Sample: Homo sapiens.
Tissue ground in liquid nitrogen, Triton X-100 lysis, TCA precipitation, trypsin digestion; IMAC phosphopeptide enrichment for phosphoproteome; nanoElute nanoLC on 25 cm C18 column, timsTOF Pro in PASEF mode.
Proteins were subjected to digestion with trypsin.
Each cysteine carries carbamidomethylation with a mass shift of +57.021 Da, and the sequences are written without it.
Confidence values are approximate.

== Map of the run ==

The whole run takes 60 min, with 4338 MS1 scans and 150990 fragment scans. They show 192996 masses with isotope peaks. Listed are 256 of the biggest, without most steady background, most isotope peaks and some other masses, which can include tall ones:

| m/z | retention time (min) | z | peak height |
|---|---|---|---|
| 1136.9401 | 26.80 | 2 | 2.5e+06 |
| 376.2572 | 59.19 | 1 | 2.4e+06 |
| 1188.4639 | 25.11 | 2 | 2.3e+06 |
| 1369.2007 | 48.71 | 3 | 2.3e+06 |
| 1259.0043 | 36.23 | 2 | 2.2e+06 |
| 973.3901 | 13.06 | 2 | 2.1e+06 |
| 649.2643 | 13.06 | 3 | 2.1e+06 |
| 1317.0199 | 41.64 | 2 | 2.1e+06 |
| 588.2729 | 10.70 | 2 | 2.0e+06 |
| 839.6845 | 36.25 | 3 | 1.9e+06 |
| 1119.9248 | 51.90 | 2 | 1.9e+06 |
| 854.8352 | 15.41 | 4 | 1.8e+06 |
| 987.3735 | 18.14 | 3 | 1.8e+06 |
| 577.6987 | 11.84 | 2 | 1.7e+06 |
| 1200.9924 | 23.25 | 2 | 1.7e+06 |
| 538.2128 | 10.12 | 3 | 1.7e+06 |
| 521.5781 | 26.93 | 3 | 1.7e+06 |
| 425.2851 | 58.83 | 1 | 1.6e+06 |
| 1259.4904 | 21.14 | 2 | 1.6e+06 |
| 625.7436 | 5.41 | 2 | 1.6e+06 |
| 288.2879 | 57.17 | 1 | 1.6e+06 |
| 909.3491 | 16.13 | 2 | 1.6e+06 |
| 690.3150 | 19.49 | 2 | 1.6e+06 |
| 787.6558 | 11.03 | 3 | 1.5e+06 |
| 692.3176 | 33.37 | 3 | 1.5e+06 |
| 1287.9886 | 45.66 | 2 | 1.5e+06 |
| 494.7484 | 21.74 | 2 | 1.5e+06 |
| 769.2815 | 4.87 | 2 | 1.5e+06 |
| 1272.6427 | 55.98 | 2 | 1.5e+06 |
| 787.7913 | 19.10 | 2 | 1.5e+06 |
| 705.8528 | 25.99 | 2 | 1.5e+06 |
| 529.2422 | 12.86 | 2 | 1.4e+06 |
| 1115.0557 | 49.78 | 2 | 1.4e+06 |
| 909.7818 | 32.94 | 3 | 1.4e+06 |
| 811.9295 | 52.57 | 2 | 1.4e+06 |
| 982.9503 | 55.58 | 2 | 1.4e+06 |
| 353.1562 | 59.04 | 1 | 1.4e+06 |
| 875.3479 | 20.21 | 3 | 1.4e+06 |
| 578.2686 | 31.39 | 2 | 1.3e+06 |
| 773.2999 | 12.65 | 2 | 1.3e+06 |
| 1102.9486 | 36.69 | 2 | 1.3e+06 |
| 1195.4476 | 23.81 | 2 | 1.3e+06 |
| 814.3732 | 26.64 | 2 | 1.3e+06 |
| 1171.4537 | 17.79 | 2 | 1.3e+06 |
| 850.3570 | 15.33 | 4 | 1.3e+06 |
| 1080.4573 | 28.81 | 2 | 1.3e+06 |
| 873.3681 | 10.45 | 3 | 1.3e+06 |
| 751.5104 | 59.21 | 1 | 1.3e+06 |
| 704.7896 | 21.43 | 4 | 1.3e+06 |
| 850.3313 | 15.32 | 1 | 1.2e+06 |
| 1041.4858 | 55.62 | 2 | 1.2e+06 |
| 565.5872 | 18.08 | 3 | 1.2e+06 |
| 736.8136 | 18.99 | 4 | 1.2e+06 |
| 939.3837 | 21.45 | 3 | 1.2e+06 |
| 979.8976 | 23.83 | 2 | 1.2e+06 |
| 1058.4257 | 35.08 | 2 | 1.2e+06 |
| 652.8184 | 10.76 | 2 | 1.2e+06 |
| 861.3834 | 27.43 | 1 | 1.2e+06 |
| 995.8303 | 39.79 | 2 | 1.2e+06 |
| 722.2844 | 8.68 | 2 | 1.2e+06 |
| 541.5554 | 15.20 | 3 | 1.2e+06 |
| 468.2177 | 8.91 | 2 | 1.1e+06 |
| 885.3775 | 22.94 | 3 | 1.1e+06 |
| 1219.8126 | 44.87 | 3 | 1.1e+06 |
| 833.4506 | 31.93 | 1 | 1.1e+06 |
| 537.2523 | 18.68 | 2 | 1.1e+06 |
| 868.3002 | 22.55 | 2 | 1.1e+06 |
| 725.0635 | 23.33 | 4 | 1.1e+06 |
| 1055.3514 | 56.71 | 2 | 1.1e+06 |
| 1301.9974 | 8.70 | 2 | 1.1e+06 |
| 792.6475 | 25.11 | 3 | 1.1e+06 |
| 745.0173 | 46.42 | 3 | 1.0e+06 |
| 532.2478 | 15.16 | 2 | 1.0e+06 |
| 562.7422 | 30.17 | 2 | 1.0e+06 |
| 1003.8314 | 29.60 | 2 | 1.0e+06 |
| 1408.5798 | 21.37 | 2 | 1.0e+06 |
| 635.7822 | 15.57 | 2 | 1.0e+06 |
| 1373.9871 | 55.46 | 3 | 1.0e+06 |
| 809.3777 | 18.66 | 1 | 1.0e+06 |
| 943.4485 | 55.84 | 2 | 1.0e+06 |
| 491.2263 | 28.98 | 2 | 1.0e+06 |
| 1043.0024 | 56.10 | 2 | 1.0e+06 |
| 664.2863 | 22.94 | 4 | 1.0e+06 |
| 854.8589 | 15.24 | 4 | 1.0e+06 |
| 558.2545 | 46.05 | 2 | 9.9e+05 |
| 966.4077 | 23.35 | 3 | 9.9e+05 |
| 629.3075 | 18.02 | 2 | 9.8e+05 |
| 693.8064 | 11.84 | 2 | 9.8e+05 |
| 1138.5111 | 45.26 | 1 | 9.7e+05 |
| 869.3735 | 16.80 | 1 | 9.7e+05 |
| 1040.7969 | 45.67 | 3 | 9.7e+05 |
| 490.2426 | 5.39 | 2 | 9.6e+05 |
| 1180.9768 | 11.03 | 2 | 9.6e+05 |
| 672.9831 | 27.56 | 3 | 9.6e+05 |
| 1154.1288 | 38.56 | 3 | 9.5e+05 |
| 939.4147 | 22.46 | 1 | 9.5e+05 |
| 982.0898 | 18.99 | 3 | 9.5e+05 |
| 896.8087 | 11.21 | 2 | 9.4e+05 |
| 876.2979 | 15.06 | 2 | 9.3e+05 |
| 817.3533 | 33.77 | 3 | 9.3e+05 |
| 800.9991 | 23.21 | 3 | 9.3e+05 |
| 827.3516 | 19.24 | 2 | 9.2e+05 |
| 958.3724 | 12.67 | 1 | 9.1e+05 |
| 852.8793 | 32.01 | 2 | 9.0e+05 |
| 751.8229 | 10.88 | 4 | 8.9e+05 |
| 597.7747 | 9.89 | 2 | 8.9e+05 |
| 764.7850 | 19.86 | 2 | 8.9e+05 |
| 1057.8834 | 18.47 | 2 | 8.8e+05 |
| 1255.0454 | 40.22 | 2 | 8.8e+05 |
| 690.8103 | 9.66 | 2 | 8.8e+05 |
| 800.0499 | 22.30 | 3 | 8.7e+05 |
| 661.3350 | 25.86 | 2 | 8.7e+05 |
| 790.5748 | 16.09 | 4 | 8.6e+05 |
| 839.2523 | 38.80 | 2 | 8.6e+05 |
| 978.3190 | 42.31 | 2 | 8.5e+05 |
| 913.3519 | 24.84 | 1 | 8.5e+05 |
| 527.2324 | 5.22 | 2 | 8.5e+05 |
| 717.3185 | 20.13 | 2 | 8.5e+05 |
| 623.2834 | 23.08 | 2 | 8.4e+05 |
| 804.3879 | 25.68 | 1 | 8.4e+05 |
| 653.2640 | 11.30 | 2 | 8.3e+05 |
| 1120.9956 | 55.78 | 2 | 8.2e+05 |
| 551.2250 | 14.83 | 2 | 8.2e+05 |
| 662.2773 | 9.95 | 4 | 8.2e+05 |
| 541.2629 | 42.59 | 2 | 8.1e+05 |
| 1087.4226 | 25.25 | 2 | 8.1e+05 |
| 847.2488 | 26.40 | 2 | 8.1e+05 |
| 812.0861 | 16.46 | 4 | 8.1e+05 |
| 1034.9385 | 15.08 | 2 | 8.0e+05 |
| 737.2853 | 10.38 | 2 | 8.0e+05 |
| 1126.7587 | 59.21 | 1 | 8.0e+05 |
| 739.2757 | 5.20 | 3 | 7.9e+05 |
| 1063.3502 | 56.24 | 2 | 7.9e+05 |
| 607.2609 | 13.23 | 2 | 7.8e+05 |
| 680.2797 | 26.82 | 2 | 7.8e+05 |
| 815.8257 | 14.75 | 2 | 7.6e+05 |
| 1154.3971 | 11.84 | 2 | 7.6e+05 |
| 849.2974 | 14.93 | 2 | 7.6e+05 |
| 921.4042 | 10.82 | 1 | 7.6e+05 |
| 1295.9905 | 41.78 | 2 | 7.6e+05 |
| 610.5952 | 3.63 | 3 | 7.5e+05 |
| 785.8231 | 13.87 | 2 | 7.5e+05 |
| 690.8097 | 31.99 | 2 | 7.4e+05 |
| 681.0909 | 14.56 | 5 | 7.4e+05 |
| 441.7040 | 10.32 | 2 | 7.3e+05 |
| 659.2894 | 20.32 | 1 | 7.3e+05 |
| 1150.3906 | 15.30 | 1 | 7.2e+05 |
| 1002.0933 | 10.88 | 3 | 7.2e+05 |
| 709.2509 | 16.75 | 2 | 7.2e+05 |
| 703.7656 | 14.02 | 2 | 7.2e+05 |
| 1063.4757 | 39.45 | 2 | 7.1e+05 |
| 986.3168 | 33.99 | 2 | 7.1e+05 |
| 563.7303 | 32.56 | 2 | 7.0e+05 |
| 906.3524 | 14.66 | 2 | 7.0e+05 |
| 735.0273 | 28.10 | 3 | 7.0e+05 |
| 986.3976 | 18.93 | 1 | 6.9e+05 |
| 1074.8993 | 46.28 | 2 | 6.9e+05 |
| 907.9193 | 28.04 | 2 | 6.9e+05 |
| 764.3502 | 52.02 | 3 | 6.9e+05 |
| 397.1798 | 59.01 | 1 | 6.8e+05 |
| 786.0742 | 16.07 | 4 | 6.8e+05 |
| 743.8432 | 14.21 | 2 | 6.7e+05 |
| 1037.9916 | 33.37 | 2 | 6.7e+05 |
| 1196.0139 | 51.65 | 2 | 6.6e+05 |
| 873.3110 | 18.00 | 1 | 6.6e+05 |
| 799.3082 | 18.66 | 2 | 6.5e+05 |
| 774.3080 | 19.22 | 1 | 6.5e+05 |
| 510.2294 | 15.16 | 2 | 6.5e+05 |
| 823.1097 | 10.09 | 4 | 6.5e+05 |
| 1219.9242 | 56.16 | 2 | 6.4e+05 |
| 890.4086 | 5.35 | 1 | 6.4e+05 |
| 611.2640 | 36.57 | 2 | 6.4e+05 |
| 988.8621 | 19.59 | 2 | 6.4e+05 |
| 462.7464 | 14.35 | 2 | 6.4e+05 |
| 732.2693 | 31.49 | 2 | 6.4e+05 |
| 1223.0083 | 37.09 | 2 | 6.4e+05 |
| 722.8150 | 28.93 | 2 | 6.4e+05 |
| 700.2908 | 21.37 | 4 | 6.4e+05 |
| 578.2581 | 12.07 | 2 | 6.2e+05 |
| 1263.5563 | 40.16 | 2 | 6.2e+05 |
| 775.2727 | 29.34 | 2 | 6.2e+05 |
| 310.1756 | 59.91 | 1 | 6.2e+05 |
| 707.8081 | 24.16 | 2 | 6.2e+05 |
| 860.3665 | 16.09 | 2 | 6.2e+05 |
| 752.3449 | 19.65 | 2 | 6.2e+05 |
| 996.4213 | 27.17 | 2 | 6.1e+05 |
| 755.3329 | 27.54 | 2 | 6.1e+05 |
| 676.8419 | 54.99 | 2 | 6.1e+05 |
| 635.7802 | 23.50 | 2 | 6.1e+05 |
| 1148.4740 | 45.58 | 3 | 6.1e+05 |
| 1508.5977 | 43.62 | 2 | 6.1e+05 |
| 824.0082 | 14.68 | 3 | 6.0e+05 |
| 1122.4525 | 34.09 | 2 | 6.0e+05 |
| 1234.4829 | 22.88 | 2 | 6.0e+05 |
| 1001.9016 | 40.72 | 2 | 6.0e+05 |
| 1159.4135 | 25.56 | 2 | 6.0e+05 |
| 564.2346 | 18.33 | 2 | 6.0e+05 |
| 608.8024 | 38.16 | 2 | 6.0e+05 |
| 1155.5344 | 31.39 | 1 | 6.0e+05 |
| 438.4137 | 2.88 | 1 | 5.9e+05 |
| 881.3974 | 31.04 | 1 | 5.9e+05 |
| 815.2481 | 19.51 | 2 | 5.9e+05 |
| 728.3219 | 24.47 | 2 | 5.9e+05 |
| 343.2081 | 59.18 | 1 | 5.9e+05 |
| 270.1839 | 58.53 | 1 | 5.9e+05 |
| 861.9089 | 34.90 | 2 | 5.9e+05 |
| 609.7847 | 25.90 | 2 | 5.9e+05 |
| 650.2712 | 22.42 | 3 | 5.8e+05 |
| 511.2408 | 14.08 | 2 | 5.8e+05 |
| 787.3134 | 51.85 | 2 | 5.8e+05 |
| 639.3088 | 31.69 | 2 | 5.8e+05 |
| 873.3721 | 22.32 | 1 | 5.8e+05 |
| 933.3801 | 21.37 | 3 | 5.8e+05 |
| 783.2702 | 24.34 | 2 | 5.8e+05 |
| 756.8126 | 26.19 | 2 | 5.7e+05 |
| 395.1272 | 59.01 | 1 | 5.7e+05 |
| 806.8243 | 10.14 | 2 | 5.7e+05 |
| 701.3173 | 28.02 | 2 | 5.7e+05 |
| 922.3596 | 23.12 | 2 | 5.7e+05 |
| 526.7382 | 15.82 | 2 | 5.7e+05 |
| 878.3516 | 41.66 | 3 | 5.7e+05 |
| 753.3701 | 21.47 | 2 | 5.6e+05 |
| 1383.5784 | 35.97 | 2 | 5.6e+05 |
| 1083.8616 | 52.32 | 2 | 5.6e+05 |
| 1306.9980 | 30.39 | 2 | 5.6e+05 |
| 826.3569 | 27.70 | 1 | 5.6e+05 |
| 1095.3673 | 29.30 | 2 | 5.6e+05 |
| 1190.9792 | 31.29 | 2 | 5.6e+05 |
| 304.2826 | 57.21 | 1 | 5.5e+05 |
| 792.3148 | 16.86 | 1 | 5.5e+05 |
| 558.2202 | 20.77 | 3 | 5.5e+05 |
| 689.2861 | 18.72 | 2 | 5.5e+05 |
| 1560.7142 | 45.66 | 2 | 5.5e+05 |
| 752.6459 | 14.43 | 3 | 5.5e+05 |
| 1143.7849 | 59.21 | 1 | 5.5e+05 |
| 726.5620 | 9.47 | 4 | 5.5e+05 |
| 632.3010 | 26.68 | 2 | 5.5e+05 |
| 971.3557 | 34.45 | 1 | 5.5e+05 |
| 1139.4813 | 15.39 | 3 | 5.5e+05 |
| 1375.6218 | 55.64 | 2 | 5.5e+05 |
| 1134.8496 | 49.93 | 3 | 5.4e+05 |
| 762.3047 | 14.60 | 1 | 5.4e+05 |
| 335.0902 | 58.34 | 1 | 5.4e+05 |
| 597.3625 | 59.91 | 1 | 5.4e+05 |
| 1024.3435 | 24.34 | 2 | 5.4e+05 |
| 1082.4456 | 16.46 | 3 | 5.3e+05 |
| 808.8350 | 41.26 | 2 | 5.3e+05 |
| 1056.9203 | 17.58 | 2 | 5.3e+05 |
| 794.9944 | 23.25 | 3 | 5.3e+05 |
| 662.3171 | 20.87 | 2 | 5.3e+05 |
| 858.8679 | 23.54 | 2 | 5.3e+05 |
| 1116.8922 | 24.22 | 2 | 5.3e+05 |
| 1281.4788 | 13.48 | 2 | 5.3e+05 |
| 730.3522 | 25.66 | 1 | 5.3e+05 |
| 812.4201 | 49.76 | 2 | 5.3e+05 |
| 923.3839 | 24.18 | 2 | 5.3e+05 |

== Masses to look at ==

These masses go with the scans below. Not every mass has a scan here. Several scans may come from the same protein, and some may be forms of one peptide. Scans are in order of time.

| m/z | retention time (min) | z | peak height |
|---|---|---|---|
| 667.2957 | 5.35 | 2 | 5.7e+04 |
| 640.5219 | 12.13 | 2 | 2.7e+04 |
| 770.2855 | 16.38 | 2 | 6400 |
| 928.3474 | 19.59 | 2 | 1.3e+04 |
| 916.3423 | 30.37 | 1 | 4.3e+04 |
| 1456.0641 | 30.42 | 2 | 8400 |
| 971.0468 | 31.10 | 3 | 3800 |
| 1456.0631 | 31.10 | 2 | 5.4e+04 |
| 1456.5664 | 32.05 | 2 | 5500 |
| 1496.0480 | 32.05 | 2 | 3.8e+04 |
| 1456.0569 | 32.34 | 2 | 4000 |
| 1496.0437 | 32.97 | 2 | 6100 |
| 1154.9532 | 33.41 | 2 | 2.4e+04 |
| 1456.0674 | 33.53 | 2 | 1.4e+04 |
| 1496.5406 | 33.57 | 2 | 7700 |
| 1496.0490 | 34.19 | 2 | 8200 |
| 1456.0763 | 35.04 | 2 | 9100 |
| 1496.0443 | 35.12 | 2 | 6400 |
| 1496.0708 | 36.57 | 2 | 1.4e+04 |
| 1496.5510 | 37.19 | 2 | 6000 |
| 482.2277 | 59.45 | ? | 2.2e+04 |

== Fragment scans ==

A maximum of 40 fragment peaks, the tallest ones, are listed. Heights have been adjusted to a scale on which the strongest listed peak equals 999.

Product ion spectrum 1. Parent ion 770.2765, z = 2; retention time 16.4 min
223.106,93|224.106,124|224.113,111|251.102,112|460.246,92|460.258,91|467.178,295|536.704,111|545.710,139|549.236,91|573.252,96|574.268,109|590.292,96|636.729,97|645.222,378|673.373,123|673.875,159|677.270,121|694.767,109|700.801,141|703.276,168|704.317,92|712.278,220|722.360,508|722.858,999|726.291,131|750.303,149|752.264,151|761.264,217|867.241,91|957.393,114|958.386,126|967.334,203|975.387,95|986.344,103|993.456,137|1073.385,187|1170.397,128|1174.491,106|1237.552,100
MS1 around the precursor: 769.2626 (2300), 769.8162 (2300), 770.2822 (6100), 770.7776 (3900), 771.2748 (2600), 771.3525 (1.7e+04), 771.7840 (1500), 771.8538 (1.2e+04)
Candidate sequences:
1. SYTDSS[Phospho]DDETSPR (confidence 0.90)
2. SYTDS[Phospho]SDDETSPR (confidence 0.05)
Source protein: Adenosylhomocysteinase 3 (AHCYL2, Q96HN2)
Peak annotations (best match): y11(2+) 645.222; b4 467.178; precursor-H2O(2+) 761.264; y9 1073.385; y10-H3PO4(2+) 545.710; b11-H3PO4 1170.397; b2 251.102; y8 986.344; y11-NH3(2+) 636.729; y9-H3PO4 975.387; a2 223.106; y4 460.246; y6 704.317

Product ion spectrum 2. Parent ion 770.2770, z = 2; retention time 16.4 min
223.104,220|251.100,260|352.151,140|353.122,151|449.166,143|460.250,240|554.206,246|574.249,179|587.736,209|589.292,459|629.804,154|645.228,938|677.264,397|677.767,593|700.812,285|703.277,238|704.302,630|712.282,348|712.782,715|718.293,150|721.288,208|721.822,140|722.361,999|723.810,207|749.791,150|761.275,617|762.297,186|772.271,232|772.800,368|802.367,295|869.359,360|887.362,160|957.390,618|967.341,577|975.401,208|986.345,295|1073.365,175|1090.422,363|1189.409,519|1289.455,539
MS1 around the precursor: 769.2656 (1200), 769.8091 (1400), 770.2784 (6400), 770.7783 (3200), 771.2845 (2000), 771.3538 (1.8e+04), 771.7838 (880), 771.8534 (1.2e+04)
Same precursor as scan 1 and at about the same time. The peaks in common include scan 1's b2, y4, y8, y9 and y11(2+).
Candidate sequences:
1. SYTDSS[Phospho]DDETSPR (confidence 0.98)
Source protein: Adenosylhomocysteinase 3 (AHCYL2, Q96HN2)
Peak annotations: y11(2+) 645.228; precursor-H2O(2+) 761.275; y12-H3PO4(2+) 677.767; y11 1289.455; y5 589.292; y10-H3PO4 1090.422; y8 986.345; b2 251.100; b5 554.206; y4 460.250; a2 223.104; y9-H3PO4 975.401; precursor-H3PO4(2+) 721.288; y9 1073.365; b4-H2O 449.166; b3 352.151

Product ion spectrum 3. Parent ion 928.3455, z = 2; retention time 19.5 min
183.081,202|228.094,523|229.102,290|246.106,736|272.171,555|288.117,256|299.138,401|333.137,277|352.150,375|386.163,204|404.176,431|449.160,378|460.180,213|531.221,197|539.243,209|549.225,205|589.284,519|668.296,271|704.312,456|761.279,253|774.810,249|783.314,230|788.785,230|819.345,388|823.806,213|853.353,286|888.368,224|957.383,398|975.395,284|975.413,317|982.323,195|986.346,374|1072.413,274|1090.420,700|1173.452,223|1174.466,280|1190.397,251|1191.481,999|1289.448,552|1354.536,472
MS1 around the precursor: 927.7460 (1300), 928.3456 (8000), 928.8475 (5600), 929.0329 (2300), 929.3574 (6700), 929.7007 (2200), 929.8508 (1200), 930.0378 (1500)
Compared with scan 2, this peptide measures about 316.14 Da heavier. Shared peaks include that scan's y5, y8 and y11. Moved by the same mass: that scan's b3 to 668.296 (b7 here).
Candidate sequences:
1. SSAASYTDSS[Phospho]DDETSPR (confidence 0.85)
2. SSAASYTDS[Phospho]SDDETSPR (confidence 0.10)
Source protein: Adenosylhomocysteinase 3 (AHCYL2, Q96HN2)
Peak annotations (best match): y11-H3PO4 1191.481; b3 246.106; y10-H3PO4 1090.420; y2 272.171; y11 1289.448; b3-H2O 228.094; y5 589.284; y12-H3PO4 1354.536; y6 704.312; b5 404.176; b4-H2O 299.138; y7 819.345; internal SYT 352.150; y8 986.346; y9-H3PO4 975.395; b7 668.296; y13-H2O(2+) 761.279; b8 783.314; y8-H3PO4 888.368; b6-H2O 549.225; b5-H2O 386.163

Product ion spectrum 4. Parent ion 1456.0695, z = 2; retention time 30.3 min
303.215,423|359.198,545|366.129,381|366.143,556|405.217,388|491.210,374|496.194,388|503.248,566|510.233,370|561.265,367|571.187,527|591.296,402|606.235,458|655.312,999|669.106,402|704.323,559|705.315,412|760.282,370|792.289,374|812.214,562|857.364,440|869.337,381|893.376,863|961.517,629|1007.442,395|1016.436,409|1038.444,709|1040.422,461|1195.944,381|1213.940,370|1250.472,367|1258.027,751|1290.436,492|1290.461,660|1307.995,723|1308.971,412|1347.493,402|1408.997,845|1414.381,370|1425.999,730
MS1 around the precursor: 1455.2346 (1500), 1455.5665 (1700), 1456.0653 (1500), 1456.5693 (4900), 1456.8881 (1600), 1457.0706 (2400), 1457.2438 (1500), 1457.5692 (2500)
Candidate sequences:
1. SISQSSTDSYSSAASYTDS[Phospho]SDDETSPR (confidence 0.30)
2. SISQSSTDSYSSAASYTDSS[Phospho]DDETSPR (confidence 0.10)
3. SISQSSTDSYSSAASYT[Phospho]DSSDDETSPR (confidence 0.10)
4. anything else (confidence 0.50)
Source protein: Adenosylhomocysteinase 3 (AHCYL2, Q96HN2), if the peptide is right
Peak annotations (best match): b9 893.376; b10-H2O 1038.444; b5 503.248; y6 704.323; y3 359.198; y25-NH3(2+) 1347.493; y22-H2O(2+) 1195.944

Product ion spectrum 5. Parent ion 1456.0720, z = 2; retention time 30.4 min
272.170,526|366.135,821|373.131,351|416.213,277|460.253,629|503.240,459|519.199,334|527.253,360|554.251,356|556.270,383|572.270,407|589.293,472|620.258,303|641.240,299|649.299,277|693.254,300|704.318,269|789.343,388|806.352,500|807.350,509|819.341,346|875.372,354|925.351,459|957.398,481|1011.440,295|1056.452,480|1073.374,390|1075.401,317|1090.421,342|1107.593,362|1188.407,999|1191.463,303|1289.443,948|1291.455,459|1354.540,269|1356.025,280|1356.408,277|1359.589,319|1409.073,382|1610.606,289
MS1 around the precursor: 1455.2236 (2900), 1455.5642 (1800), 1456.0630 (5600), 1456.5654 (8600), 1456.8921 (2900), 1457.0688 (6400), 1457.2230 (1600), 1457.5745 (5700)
Compared with scan 3, the neutral mass is about 1055.45 Da heavier. The peaks in common include scan 3's y2, y5, y6, y7 and y11.
Candidate sequences:
1. SISQSSTDSYSSAASYTDSS[Phospho]DDETSPR (confidence 0.80)
2. SISQSSTDSYSSAASYTDS[Phospho]SDDETSPR (confidence 0.20)
Source protein: Adenosylhomocysteinase 3 (AHCYL2, Q96HN2)
Peak annotations (best match): y10 1188.407; y11 1289.443; y4 460.253; y2 272.170; b8+i 807.350; b8 806.352; b10 1056.452; y5 589.293; b5 503.240; b6-H2O 572.270; y9 1073.374; b9-H2O 875.372; y7 819.341; y10-H3PO4 1090.421; y11-H3PO4 1191.463; y14 1610.606; y25(2+) 1356.025; b4 416.213; y6 704.318; y12-H3PO4 1354.540

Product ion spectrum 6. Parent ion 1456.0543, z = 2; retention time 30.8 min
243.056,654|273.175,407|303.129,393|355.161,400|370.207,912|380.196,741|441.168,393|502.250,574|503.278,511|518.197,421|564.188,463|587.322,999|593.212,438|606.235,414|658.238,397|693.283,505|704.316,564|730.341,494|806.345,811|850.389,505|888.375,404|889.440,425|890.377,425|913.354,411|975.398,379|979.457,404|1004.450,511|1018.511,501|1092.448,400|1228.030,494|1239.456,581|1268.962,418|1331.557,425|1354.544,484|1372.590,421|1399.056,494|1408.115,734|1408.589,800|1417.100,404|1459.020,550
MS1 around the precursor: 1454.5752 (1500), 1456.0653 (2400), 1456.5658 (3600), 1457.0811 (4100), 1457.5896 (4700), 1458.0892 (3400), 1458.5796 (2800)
Candidate sequences:
1. SISQSSTDSYSSAASYTDSSDDETS[Phospho]PR (confidence 0.25)
2. SISQSSTDSYSSAASYTDS[Phospho]SDDETSPR (confidence 0.15)
3. SISQSSTDSYSSAASYTDSS[Phospho]DDETSPR (confidence 0.15)
4. SISQSSTDSYSSAASYTDSSDDET[Phospho]SPR (confidence 0.05)
5. anything else (confidence 0.40)
Source protein: Adenosylhomocysteinase 3 (AHCYL2, Q96HN2), if the peptide is right
Peak annotations (best match): b8 806.345; y23-H2O(2+) 1239.456; y12-H3PO4 1354.544; b14 1372.590; y8-H3PO4 888.375; y9-H3PO4 975.398

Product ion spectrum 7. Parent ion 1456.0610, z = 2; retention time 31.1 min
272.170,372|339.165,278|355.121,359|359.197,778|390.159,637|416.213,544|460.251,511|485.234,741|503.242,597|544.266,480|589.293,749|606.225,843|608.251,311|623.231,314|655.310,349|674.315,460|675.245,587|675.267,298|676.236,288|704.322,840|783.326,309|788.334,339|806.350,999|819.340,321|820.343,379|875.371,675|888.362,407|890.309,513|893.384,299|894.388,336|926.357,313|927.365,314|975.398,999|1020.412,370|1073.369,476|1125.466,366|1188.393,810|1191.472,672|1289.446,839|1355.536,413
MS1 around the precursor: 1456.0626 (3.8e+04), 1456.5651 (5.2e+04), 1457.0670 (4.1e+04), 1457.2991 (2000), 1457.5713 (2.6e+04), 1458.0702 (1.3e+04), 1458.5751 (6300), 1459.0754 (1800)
Compared with scan 3, the neutral mass is about 1055.43 Da heavier. Shared peaks include that scan's y2, y5, y6, y7 and y11.
Candidate sequences:
1. SISQSSTDSYSSAASYTDSS[Phospho]DDETSPR (confidence 0.85)
2. SISQSSTDSYSSAASYTDS[Phospho]SDDETSPR (confidence 0.10)
Source protein: Adenosylhomocysteinase 3 (AHCYL2, Q96HN2)
Peak annotations (best match): b8 806.350; y9-H3PO4 975.398; y6 704.322; y11 1289.446; y10 1188.393; y3 359.197; y5 589.293; b5-H2O 485.234; b9-H2O 875.371; y11-H3PO4 1191.472; internal SQSS 390.159; b5 503.242; b4 416.213; y4 460.251; y9 1073.369; b14-NH3 1355.536; y8-H3PO4 888.362; y2 272.170; b11-H2O 1125.466; b8-H2O 788.334; b9+i 894.388; y7 819.340; b9 893.384

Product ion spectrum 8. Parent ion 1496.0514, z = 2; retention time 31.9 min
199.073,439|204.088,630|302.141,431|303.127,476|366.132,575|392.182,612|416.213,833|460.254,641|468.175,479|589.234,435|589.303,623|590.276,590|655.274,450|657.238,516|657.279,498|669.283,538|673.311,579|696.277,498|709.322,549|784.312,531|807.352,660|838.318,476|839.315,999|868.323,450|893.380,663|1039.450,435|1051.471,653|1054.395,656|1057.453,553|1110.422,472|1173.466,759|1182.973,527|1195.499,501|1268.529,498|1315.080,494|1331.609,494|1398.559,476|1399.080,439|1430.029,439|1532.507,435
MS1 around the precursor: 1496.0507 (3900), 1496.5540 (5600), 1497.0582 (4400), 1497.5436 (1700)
Candidate sequences: unknown

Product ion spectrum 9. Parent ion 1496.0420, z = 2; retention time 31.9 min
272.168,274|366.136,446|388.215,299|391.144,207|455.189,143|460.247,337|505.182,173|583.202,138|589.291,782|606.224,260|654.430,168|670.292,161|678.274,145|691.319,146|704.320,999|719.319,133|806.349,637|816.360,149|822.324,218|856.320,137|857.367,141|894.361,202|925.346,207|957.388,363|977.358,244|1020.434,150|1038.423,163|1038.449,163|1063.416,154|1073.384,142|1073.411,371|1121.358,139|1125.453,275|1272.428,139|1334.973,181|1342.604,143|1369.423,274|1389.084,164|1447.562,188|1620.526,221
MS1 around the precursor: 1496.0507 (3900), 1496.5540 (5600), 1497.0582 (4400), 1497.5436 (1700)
Candidate sequences:
1. SISQSSTDSYSSAAS[Phospho]YTDS[Phospho]SDDETSPR (confidence 0.15)
2. SISQSSTDSYSS[Phospho]AASYTDS[Phospho]SDDETSPR (confidence 0.05)
3. SISQSSTDSYSSAASYT[Phospho]DS[Phospho]SDDETSPR (confidence 0.05)
4. S[Phospho]ISQSSTDSYSSAASYTDS[Phospho]SDDETSPR (confidence 0.05)
5. anything else (confidence 0.70)
Source protein: Adenosylhomocysteinase 3 (AHCYL2, Q96HN2), if the peptide is right
Peak annotations (best match): y6 704.320; y5 589.291; b8 806.349; y4 460.247; b11-H2O 1125.453; y2 272.168; internal SSTD 391.144; b10-H2O 1038.449; b7 691.319; y9 1073.384; y11-NH3 1272.428

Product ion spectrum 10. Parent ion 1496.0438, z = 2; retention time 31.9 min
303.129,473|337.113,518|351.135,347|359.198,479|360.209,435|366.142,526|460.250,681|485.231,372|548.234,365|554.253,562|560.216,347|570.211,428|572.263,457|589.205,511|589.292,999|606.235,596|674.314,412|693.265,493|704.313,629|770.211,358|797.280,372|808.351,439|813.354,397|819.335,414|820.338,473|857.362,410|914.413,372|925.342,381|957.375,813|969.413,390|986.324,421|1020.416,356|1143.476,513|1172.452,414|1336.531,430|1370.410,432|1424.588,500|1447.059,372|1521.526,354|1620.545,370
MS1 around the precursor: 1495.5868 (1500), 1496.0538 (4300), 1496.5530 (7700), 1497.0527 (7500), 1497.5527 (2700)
Candidate sequences:
1. SISQSSTDSYSSAASYT[Phospho]DS[Phospho]SDDETSPR (confidence 0.15)
2. SISQSSTDSYSSAASYT[Phospho]DSS[Phospho]DDETSPR (confidence 0.10)
3. SISQSSTDSYSSAASYTDS[Phospho]S[Phospho]DDETSPR (confidence 0.10)
4. SISQSSTDSYSSAAS[Phospho]YTDS[Phospho]SDDETSPR (confidence 0.10)
5. anything else (confidence 0.55)
Source protein: Adenosylhomocysteinase 3 (AHCYL2, Q96HN2), if the peptide is right
Peak annotations (best match): y5 589.292; y4 460.250; y6 704.313; b11 1143.476; y3 359.198; internal SQS 303.129; b6-H2O 572.263; y7 819.335; b5-H2O 485.231; precursor-H3PO4(2+) 1447.059; y13-H3PO4 1521.526

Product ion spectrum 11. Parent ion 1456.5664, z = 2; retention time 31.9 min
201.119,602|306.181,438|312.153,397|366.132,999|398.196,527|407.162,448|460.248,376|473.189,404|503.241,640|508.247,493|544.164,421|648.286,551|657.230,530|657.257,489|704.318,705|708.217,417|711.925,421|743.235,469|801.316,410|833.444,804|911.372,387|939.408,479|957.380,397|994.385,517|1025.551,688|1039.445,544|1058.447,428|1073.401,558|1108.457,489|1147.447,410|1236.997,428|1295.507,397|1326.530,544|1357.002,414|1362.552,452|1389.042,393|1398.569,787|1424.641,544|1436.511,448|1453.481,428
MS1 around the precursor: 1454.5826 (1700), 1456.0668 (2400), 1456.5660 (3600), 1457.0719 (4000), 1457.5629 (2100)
Candidate sequences:
1. SISQSSTDSYSSAASYTDS[Phospho]SDDETSPR as its M+1 isotope (confidence 0.25)
2. SISQSSTDSYSSAASYT[Phospho]DSSDDETSPR as its M+1 isotope (confidence 0.05)
3. SISQSSTDSYSSAASYTDSS[Phospho]DDETSPR as its M+1 isotope (confidence 0.05)
4. anything else (confidence 0.65)
Source protein: Adenosylhomocysteinase 3 (AHCYL2, Q96HN2), if the peptide is right
Peak annotations (best match): y6 704.318; b5 503.241; b2 201.119; b4-H2O 398.196; y4 460.248

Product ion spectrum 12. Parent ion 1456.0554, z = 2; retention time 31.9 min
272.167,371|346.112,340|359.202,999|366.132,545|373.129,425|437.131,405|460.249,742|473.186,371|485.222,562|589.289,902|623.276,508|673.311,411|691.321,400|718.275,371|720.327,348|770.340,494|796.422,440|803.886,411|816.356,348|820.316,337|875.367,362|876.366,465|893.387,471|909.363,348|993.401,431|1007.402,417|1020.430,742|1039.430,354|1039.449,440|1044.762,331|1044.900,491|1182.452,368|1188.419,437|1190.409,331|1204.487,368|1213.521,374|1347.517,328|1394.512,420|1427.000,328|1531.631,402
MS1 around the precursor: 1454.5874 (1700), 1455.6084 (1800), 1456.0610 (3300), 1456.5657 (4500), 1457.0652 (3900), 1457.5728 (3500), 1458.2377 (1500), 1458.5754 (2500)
Candidate sequences:
1. SISQSSTDSYSSAAS[Phospho]YTDSSDDETSPR (confidence 0.25)
2. SISQSSTDSYSSAASYT[Phospho]DSSDDETSPR (confidence 0.25)
3. S[Phospho]ISQSSTDSYSSAASYTDSSDDETSPR (confidence 0.05)
4. anything else (confidence 0.45)
Source protein: Adenosylhomocysteinase 3 (AHCYL2, Q96HN2), if the peptide is right
Peak annotations (best match): y3 359.202; y5 589.289; y4 460.249; b9 893.387; y9 993.401; b7-H2O 673.311; b7 691.321; y2 272.167; b9-H2O 875.367

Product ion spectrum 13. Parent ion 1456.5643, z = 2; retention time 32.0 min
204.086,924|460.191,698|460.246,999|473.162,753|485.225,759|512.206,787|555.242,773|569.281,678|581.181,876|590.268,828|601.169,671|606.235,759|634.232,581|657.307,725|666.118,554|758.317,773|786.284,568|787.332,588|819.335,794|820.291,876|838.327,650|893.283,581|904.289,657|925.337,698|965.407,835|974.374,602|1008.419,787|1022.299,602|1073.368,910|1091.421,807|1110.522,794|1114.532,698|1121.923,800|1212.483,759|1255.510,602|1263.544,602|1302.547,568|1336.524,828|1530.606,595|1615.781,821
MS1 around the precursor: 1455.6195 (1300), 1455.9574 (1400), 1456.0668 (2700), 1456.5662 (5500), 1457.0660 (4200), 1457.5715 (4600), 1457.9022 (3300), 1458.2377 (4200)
Candidate sequences:
1. SISQSSTDSYSSAASYTDSS[Phospho]DDETSPR as its M+1 isotope (confidence 0.10)
2. S[Phospho]ISQSSTDSYSSAASYTDSSDDETSPR as its M+1 isotope (confidence 0.10)
3. SISQSSTDSYSSAASYTDSSDDETS[Phospho]PR as its M+1 isotope (confidence 0.10)
4. SISQSSTDSYSSAASYTDS[Phospho]SDDETSPR as its M+1 isotope (confidence 0.05)
5. anything else (confidence 0.65)
Source protein: Adenosylhomocysteinase 3 (AHCYL2, Q96HN2), if the peptide is right
Peak annotations (best match): y4 460.246; y9 1073.368; b6 590.268; y7 819.335; b12-H2O 1212.483

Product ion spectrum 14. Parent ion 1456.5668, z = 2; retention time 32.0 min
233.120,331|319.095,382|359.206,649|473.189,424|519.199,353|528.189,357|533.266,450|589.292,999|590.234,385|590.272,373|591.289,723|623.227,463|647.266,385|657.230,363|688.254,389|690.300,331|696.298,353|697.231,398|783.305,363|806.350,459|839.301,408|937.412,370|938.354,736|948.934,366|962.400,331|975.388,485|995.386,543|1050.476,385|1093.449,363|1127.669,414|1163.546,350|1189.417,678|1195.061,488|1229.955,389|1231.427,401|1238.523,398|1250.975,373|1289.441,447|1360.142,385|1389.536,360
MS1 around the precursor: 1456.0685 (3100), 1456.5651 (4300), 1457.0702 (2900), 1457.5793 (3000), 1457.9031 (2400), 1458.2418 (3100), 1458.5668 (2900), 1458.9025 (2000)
Candidate sequences:
1. SISQSSTDSYSSAASYTDSS[Phospho]DDETSPR as its M+1 isotope (confidence 0.30)
2. SISQSSTDSYSSAASYTDS[Phospho]SDDETSPR as its M+1 isotope (confidence 0.15)
3. anything else (confidence 0.55)
Source protein: Adenosylhomocysteinase 3 (AHCYL2, Q96HN2), if the peptide is right
Peak annotations (best match): y5 589.292; y3 359.206; y9-H3PO4 975.388; b8 806.350; y11 1289.441; b6 590.272

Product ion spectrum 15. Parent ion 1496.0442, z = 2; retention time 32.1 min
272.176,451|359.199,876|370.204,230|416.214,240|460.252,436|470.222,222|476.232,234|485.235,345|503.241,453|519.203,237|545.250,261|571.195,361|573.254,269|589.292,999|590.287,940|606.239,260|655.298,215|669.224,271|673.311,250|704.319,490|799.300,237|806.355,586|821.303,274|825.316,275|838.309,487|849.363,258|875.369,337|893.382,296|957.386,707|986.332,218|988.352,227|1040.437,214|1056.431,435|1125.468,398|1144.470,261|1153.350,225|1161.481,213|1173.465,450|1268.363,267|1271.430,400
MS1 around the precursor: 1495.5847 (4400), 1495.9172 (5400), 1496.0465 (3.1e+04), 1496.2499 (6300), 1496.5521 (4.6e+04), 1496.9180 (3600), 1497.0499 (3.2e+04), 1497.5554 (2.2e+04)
Compared with scan 7, this peptide measures about 79.97 Da heavier. The peaks in common include scan 7's b5, b8, b9, y2, y3, y4, y5 and y6. Shifted by that mass: that scan's y9 to 1153.350, y10 to 1268.363.
Candidate sequences:
1. SISQSSTDSYSSAASYTDS[Phospho]S[Phospho]DDETSPR (confidence 0.85)
2. anything else (confidence 0.15)
Source protein: Adenosylhomocysteinase 3 (AHCYL2, Q96HN2)
Peak annotations: y5 589.292; b6 590.287; y3 359.199; b8 806.355; y6 704.319; b5 503.241; y2 272.176; y4 460.252; b10 1056.431; y11-H3PO4 1271.430; b11-H2O 1125.468; b5-H2O 485.235; b9-H2O 875.369; b9 893.382; b6-NH3 573.254; y10 1268.363; b7-H2O 673.311; b4 416.214; y9 1153.350; y8 986.332

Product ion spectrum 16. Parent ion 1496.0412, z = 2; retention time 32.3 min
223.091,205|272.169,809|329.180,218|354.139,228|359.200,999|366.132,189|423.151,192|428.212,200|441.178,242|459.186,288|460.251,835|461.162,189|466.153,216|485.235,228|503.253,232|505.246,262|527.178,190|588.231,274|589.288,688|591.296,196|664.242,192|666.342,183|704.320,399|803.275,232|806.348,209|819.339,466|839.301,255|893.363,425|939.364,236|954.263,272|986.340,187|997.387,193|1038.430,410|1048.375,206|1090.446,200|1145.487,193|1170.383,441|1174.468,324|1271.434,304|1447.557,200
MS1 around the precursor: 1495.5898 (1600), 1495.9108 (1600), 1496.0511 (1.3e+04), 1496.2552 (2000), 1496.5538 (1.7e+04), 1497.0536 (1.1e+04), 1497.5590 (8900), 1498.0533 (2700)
Same precursor as scan 15 and at about the same time. Shared peaks include scan 15's b8, b9, y2, y3, y4, y5, y6 and y8.
Candidate sequences:
1. SISQSSTDSYSSAASYTDS[Phospho]S[Phospho]DDETSPR (confidence 0.75)
2. SISQSSTDSYSSAASYT[Phospho]DSS[Phospho]DDETSPR (confidence 0.05)
3. anything else (confidence 0.20)
Source protein: Adenosylhomocysteinase 3 (AHCYL2, Q96HN2), if the peptide is right
Peak annotations (best match): y3 359.200; y4 460.251; y2 272.169; y5 589.288; y7 819.339; y10-H3PO4 1170.383; b9 893.363; b10-H2O 1038.430; y6 704.320; y11-H3PO4 1271.434; b5 503.253; b5-H2O 485.235; internal ISQ 329.180; b8 806.348; y8 986.340

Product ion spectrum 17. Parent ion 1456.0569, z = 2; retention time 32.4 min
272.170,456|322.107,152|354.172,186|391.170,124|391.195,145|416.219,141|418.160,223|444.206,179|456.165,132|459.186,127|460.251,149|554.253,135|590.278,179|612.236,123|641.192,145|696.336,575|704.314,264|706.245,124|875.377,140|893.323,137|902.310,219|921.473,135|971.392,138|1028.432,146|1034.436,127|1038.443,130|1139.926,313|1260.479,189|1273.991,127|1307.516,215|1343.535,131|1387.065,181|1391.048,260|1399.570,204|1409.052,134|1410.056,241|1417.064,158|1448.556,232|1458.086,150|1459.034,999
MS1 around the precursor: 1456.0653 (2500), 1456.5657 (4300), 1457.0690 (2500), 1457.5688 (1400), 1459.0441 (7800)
Candidate sequences:
1. SISQSSTDSYSSAASYTDS[Phospho]SDDETSPR (confidence 0.20)
2. SISQSSTDSYSSAASYTDSS[Phospho]DDETSPR (confidence 0.15)
3. SISQSSTDSYSSAAS[Phospho]YTDSSDDETSPR (confidence 0.05)
4. SISQSSTDSYSSAASYT[Phospho]DSSDDETSPR (confidence 0.05)
5. anything else (confidence 0.55)
Source protein: Adenosylhomocysteinase 3 (AHCYL2, Q96HN2), if the peptide is right
Peak annotations (best match): y2 272.170; y6 704.314; b6 590.278; y4 460.251; b4 416.219; b9-H2O 875.377; b10-H2O 1038.443

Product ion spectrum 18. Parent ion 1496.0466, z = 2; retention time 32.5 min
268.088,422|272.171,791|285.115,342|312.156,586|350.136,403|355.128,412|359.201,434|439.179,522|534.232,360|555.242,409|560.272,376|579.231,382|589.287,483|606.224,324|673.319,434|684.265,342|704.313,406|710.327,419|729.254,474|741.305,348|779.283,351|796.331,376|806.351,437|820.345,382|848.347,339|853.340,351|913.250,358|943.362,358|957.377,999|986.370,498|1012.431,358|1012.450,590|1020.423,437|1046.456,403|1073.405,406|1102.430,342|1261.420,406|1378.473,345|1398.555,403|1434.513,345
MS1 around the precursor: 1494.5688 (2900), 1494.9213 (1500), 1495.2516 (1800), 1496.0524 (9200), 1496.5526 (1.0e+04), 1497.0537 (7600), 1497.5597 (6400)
Candidate sequences:
1. SISQSSTDSYSSAASYT[Phospho]DS[Phospho]SDDETSPR (confidence 0.10)
2. SISQSSTDSYSSAASYTDS[Phospho]S[Phospho]DDETSPR (confidence 0.10)
3. SISQSSTDSYSSAASY[Phospho]TDS[Phospho]SDDETSPR (confidence 0.05)
4. SISQSSTDSYSSAAS[Phospho]YTDS[Phospho]SDDETSPR (confidence 0.05)
5. anything else (confidence 0.70)
Source protein: Adenosylhomocysteinase 3 (AHCYL2, Q96HN2), if the peptide is right
Peak annotations (best match): y2 272.171; y5 589.287; b8 806.351; y3 359.201; b7-H2O 673.319; y6 704.313; y12-H3PO4 1434.513

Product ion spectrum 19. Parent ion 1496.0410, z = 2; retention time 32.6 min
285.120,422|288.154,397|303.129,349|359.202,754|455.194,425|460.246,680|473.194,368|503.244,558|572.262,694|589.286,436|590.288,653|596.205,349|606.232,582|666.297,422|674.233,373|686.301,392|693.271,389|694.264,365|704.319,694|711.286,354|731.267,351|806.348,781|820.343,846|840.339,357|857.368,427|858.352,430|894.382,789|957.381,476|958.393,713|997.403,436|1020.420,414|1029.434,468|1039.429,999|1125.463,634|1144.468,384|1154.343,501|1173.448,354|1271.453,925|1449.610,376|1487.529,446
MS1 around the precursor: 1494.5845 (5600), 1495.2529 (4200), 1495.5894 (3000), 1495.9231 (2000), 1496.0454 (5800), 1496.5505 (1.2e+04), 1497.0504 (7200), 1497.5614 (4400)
Candidate sequences:
1. SISQSSTDSYSSAASYTDS[Phospho]S[Phospho]DDETSPR (confidence 0.20)
2. SISQSSTDSYSSAASYT[Phospho]DS[Phospho]SDDETSPR (confidence 0.15)
3. SISQSSTDSYSSAAS[Phospho]YTDS[Phospho]SDDETSPR (confidence 0.10)
4. SISQSSTDSYSSAASYT[Phospho]DSS[Phospho]DDETSPR (confidence 0.05)
5. anything else (confidence 0.50)
Source protein: Adenosylhomocysteinase 3 (AHCYL2, Q96HN2), if the peptide is right
Peak annotations (best match): b10-NH3 1039.429; b8 806.348; y3 359.202; b6-H2O 572.262; y6 704.319; y4 460.246; b11-H2O 1125.463; b5 503.244; precursor-NH3(2+) 1487.529; y5 589.286; internal SQS-H2O 285.120; b3 288.154; y6-H2O 686.301; internal SQS 303.129

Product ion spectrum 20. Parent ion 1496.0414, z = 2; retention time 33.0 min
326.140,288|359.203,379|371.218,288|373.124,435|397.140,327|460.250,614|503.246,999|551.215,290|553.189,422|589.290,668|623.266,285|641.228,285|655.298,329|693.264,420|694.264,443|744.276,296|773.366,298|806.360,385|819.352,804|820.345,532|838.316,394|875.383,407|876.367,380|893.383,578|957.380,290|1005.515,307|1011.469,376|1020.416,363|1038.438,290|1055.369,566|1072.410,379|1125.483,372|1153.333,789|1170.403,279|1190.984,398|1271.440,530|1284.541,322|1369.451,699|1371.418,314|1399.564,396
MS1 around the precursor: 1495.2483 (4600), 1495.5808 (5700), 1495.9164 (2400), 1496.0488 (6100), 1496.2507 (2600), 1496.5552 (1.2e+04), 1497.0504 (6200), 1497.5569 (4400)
The same precursor as scan 15. Shared peaks include scan 15's b5, b8, b9, y3, y4, y5 and y9.
Candidate sequences:
1. SISQSSTDSYSSAASYTDS[Phospho]S[Phospho]DDETSPR (confidence 0.85)
2. anything else (confidence 0.15)
Source protein: Adenosylhomocysteinase 3 (AHCYL2, Q96HN2)
Peak annotations: b5 503.246; y7 819.352; y9 1153.333; y5 589.290; y4 460.250; b9 893.383; y9-H3PO4 1055.369; y11-H3PO4 1271.440; b9-H2O 875.383; b8 806.360; b9-NH3 876.367; y3 359.203; b11-H2O 1125.483; b13-NH3 1284.541; b10-H2O 1038.438; y10-H3PO4 1170.403

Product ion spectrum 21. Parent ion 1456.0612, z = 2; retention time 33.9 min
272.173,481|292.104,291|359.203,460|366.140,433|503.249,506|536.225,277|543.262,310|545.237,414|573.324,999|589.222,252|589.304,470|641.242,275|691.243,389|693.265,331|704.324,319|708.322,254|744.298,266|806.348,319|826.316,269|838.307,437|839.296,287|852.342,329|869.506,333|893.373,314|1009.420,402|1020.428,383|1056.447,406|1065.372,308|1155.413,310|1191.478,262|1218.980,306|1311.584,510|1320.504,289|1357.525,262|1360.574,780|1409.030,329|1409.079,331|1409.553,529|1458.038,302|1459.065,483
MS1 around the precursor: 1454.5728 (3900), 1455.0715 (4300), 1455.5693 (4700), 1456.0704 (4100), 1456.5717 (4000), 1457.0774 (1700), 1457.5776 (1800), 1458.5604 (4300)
Same precursor as scan 7, but 3 min later. A modification may sit on another residue here, which would move the fragments between the two sites. Shared peaks include scan 7's b5, b8, b9, y2, y3, y5 and y6.
Candidate sequences:
1. SISQSSTDSYSSAASYTDS[Phospho]SDDETSPR (confidence 0.50)
2. SISQSSTDSYSSAASYTDSS[Phospho]DDETSPR (confidence 0.25)
3. SISQSSTDSYSSAASYT[Phospho]DSSDDETSPR (confidence 0.10)
4. anything else (confidence 0.15)
Source protein: Adenosylhomocysteinase 3 (AHCYL2, Q96HN2)
Peak annotations (best match): b5 503.249; y2 272.173; y5 589.304; y3 359.203; b10 1056.447; y6 704.324; b8 806.348; b9 893.373; y11-H3PO4 1191.478

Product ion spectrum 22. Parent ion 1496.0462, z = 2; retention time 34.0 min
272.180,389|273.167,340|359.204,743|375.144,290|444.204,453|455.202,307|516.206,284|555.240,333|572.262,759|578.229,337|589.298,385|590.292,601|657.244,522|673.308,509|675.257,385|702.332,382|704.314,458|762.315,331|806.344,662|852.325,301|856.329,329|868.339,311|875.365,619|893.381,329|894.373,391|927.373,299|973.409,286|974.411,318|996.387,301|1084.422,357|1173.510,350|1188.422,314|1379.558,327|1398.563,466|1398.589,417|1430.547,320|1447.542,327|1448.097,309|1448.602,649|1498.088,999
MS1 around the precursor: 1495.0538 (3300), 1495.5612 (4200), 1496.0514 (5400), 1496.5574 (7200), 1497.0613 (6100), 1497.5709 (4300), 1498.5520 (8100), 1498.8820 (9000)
Candidate sequences: not identified

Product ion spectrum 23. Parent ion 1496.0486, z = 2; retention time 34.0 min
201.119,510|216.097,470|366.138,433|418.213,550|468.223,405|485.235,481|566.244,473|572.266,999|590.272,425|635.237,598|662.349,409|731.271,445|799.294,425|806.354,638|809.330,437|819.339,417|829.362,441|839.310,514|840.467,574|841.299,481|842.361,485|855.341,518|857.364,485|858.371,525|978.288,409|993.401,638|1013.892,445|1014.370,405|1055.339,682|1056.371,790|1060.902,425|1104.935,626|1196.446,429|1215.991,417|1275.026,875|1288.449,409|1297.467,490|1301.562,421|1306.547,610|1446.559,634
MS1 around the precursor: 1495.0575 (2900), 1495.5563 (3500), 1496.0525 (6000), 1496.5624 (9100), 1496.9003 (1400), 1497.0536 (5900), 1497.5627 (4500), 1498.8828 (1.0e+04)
Candidate sequences: none found

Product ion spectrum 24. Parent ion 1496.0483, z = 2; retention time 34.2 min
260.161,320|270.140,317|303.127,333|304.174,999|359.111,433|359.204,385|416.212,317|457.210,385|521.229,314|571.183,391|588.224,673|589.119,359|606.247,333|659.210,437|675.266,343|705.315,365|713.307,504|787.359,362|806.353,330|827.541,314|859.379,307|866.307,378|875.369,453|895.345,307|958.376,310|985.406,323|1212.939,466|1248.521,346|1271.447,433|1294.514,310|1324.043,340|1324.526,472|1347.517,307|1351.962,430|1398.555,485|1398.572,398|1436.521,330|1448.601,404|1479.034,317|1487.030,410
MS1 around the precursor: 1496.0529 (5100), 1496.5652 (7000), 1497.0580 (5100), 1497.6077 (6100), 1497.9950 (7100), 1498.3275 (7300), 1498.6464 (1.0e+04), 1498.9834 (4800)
Candidate sequences:
1. SISQSSTDSYSSAASYTDS[Phospho]S[Phospho]DDETSPR (confidence 0.20)
2. SISQSSTDSYSSAASYTDS[Phospho]SDDET[Phospho]SPR (confidence 0.10)
3. SISQSSTDSYSSAASYTDSS[Phospho]DDET[Phospho]SPR (confidence 0.05)
4. SISQSSTDSYSSAASYT[Phospho]DSS[Phospho]DDETSPR (confidence 0.05)
5. anything else (confidence 0.60)
Source protein: Adenosylhomocysteinase 3 (AHCYL2, Q96HN2), if the peptide is right
Peak annotations (best match): b9-H2O 875.369; y11-H3PO4 1271.447; precursor-H2O(2+) 1487.030; y3 359.204; b8 806.353; a3 260.161; b3-H2O 270.140; b4 416.212

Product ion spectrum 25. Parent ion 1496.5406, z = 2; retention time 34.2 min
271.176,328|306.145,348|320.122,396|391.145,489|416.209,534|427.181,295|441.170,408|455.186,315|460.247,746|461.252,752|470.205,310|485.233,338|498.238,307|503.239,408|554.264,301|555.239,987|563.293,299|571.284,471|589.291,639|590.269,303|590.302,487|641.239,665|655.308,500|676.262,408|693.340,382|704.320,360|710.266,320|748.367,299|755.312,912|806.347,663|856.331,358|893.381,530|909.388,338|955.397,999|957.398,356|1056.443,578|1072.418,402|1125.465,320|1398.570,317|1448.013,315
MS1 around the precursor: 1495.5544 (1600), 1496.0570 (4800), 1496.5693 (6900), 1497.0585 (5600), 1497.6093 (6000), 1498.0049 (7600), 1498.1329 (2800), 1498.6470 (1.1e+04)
Candidate sequences:
1. SISQSSTDSYSSAAS[Phospho]YTDS[Phospho]SDDETSPR as its M+1 isotope (confidence 0.20)
2. SISQSSTDSYSSAASYT[Phospho]DS[Phospho]SDDETSPR as its M+1 isotope (confidence 0.10)
3. SISQSSTDSYS[Phospho]SAASYTDS[Phospho]SDDETSPR as its M+1 isotope (confidence 0.05)
4. SISQSSTDSYSSAASYTDS[Phospho]S[Phospho]DDETSPR as its M+1 isotope (confidence 0.05)
5. anything else (confidence 0.60)
Source protein: Adenosylhomocysteinase 3 (AHCYL2, Q96HN2), if the peptide is right
Peak annotations (best match): y4 460.247; b8 806.347; y5 589.291; b10 1056.443; b4 416.209; b9 893.381; internal SSTD 391.145; y5-H2O 571.284; b5 503.239; y6 704.320; b5-H2O 485.233; b11-H2O 1125.465; b6 590.269

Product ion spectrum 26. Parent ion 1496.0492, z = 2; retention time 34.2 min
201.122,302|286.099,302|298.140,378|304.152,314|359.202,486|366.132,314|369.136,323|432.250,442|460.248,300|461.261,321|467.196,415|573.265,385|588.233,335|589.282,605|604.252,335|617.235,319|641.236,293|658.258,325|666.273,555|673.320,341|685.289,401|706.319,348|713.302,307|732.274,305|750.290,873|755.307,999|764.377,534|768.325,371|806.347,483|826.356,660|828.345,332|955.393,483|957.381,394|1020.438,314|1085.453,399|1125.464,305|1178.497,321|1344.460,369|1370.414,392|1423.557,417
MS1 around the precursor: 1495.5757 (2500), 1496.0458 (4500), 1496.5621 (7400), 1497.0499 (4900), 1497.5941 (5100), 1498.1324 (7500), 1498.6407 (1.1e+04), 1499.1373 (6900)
Candidate sequences: no reliable match

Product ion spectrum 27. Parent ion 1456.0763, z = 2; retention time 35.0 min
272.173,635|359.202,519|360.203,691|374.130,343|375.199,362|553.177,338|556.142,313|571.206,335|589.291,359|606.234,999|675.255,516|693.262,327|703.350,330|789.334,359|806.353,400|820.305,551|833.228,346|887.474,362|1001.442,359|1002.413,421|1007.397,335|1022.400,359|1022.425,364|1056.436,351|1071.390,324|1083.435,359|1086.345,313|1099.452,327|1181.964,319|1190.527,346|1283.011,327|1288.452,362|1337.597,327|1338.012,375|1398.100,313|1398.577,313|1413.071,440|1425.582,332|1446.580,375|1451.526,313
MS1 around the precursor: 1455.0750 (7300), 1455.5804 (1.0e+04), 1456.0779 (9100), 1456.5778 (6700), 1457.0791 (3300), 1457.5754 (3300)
Candidate sequences:
1. SISQSSTDSYSSAASYTDS[Phospho]SDDETSPR (confidence 0.25)
2. SISQSSTDSYSSAASYTDSS[Phospho]DDETSPR (confidence 0.20)
3. SISQSSTDSYSSAASYT[Phospho]DSSDDETSPR (confidence 0.05)
4. anything else (confidence 0.50)
Source protein: Adenosylhomocysteinase 3 (AHCYL2, Q96HN2), if the peptide is right
Peak annotations (best match): y2 272.173; y3 359.202; b8 806.353; y5 589.291; b8-NH3 789.334; b10 1056.436

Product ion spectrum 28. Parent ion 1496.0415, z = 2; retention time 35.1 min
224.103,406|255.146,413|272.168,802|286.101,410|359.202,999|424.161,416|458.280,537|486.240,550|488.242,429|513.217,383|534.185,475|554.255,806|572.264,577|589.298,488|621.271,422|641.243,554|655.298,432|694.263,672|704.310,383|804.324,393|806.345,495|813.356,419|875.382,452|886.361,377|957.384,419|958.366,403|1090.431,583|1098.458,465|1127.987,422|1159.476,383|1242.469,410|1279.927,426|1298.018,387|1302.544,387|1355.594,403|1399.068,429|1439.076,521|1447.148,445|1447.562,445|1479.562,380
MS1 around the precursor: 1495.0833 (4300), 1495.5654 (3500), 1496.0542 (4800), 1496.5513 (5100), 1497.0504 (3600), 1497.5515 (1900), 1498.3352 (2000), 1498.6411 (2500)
Candidate sequences: unknown

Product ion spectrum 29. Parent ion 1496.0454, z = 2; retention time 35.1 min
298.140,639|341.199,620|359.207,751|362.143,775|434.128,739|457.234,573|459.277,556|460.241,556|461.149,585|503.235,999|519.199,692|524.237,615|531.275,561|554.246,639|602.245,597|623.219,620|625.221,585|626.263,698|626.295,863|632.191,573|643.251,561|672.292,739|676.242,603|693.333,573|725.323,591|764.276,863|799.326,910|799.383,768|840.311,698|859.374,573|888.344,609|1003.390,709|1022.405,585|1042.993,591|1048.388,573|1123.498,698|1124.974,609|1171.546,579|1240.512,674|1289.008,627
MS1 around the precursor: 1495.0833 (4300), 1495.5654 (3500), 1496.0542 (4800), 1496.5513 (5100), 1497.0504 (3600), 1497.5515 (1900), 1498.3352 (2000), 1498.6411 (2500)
Candidate sequences: unidentified

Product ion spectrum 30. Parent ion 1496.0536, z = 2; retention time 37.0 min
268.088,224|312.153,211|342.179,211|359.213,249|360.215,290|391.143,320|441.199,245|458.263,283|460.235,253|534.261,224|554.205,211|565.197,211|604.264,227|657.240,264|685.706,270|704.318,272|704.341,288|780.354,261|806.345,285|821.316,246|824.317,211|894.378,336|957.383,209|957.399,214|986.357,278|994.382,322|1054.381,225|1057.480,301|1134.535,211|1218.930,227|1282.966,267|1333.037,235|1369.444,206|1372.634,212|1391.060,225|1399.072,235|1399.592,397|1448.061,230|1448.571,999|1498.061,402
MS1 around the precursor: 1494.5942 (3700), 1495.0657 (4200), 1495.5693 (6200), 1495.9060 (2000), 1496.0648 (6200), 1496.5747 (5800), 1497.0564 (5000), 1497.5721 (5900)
Candidate sequences: no confident match

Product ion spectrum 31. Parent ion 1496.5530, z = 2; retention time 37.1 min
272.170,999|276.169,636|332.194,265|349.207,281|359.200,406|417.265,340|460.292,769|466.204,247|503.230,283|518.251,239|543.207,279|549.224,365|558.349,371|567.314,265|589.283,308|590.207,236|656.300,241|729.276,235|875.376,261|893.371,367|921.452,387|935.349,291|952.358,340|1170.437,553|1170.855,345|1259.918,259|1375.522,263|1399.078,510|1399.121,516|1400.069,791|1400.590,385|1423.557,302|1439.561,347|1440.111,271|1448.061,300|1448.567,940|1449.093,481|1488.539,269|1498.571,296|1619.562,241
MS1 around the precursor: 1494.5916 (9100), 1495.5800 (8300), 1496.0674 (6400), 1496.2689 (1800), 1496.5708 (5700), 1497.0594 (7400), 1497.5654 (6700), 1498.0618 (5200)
Candidate sequences: unknown

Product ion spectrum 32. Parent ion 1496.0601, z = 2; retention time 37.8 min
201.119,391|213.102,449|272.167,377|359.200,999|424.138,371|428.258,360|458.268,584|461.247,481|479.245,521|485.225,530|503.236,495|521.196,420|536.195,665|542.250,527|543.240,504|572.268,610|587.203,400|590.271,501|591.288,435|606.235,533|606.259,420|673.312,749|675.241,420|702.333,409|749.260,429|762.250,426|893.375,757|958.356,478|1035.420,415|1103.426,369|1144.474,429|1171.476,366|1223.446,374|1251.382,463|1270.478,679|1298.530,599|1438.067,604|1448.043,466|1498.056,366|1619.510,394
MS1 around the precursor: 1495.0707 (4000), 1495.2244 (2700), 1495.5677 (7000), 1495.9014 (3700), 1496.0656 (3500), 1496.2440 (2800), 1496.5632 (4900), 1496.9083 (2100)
Candidate sequences:
1. SISQSSTDSYSSAASYTDS[Phospho]SDDETS[Phospho]PR (confidence 0.10)
2. SISQSSTDSYSSAASYTDS[Phospho]S[Phospho]DDETSPR (confidence 0.05)
3. SISQSSTDSYSSAASYTDSS[Phospho]DDETS[Phospho]PR (confidence 0.05)
4. SISQSSTDSYSSAASYT[Phospho]DSSDDETS[Phospho]PR (confidence 0.05)
5. anything else (confidence 0.75)
Source protein: Adenosylhomocysteinase 3 (AHCYL2, Q96HN2), if the peptide is right
Peak annotations (best match): b9 893.375; b7-H2O 673.312; b6-H2O 572.268; b5-H2O 485.225; b6 590.271; b5 503.236; y13 1619.510; b2 201.119; y2 272.167

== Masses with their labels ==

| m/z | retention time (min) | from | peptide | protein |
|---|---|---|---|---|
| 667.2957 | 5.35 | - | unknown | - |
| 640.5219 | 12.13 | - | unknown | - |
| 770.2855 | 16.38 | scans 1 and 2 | SYTDSS[Phospho]DDETSPR | AHCYL2 |
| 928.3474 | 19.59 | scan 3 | SSAASYTDSS[Phospho]DDETSPR (site uncertain) | AHCYL2 |
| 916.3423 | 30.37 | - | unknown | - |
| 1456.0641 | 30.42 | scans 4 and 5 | SISQSSTDSYSSAASYTDSS[Phospho]DDETSPR (site uncertain) | AHCYL2 |
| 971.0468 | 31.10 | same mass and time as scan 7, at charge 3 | SISQSSTDSYSSAASYTDSS[Phospho]DDETSPR (site uncertain) | AHCYL2 |
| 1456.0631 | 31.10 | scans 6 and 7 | SISQSSTDSYSSAASYTDSS[Phospho]DDETSPR (site uncertain) | AHCYL2 |
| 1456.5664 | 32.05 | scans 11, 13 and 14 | SISQSSTDSYSSAASYTDSS[Phospho]DDETSPR as its M+1 isotope (only a guess) | AHCYL2, if the peptide is right |
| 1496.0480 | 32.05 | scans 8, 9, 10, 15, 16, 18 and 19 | SISQSSTDSYSSAASYTDS[Phospho]S[Phospho]DDETSPR | AHCYL2 |
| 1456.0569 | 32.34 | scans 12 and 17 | SISQSSTDSYSSAAS[Phospho]YTDSSDDETSPR (only a guess) | AHCYL2, if the peptide is right |
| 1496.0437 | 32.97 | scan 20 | SISQSSTDSYSSAASYTDS[Phospho]S[Phospho]DDETSPR | AHCYL2 |
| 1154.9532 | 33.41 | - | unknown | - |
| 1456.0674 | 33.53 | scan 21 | SISQSSTDSYSSAASYTDS[Phospho]SDDETSPR (site uncertain) | AHCYL2 |
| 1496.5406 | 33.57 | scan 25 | SISQSSTDSYSSAAS[Phospho]YTDS[Phospho]SDDETSPR as its M+1 isotope (only a guess) | AHCYL2, if the peptide is right |
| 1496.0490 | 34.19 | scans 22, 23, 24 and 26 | SISQSSTDSYSSAASYTDS[Phospho]S[Phospho]DDETSPR (only a guess) | AHCYL2, if the peptide is right |
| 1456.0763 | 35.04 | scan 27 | SISQSSTDSYSSAASYTDS[Phospho]SDDETSPR (only a guess) | AHCYL2, if the peptide is right |
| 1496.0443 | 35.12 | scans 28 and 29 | unknown | - |
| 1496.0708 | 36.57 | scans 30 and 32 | SISQSSTDSYSSAASYTDS[Phospho]SDDETS[Phospho]PR (only a guess) | AHCYL2, if the peptide is right |
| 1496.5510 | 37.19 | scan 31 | unknown | - |
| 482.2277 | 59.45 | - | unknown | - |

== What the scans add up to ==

- Scans 1, 2, 3, 5, 7, 15, 20 and 21: 3 peptides of Adenosylhomocysteinase 3 (AHCYL2, Q96HN2). These scans cover residues 147-173 of its 611 residues. Scans 4, 6, 9, 10, 11, 12, 13, 14, 16, 17, 18, 19, 24, 25, 27 and 32 may belong here too.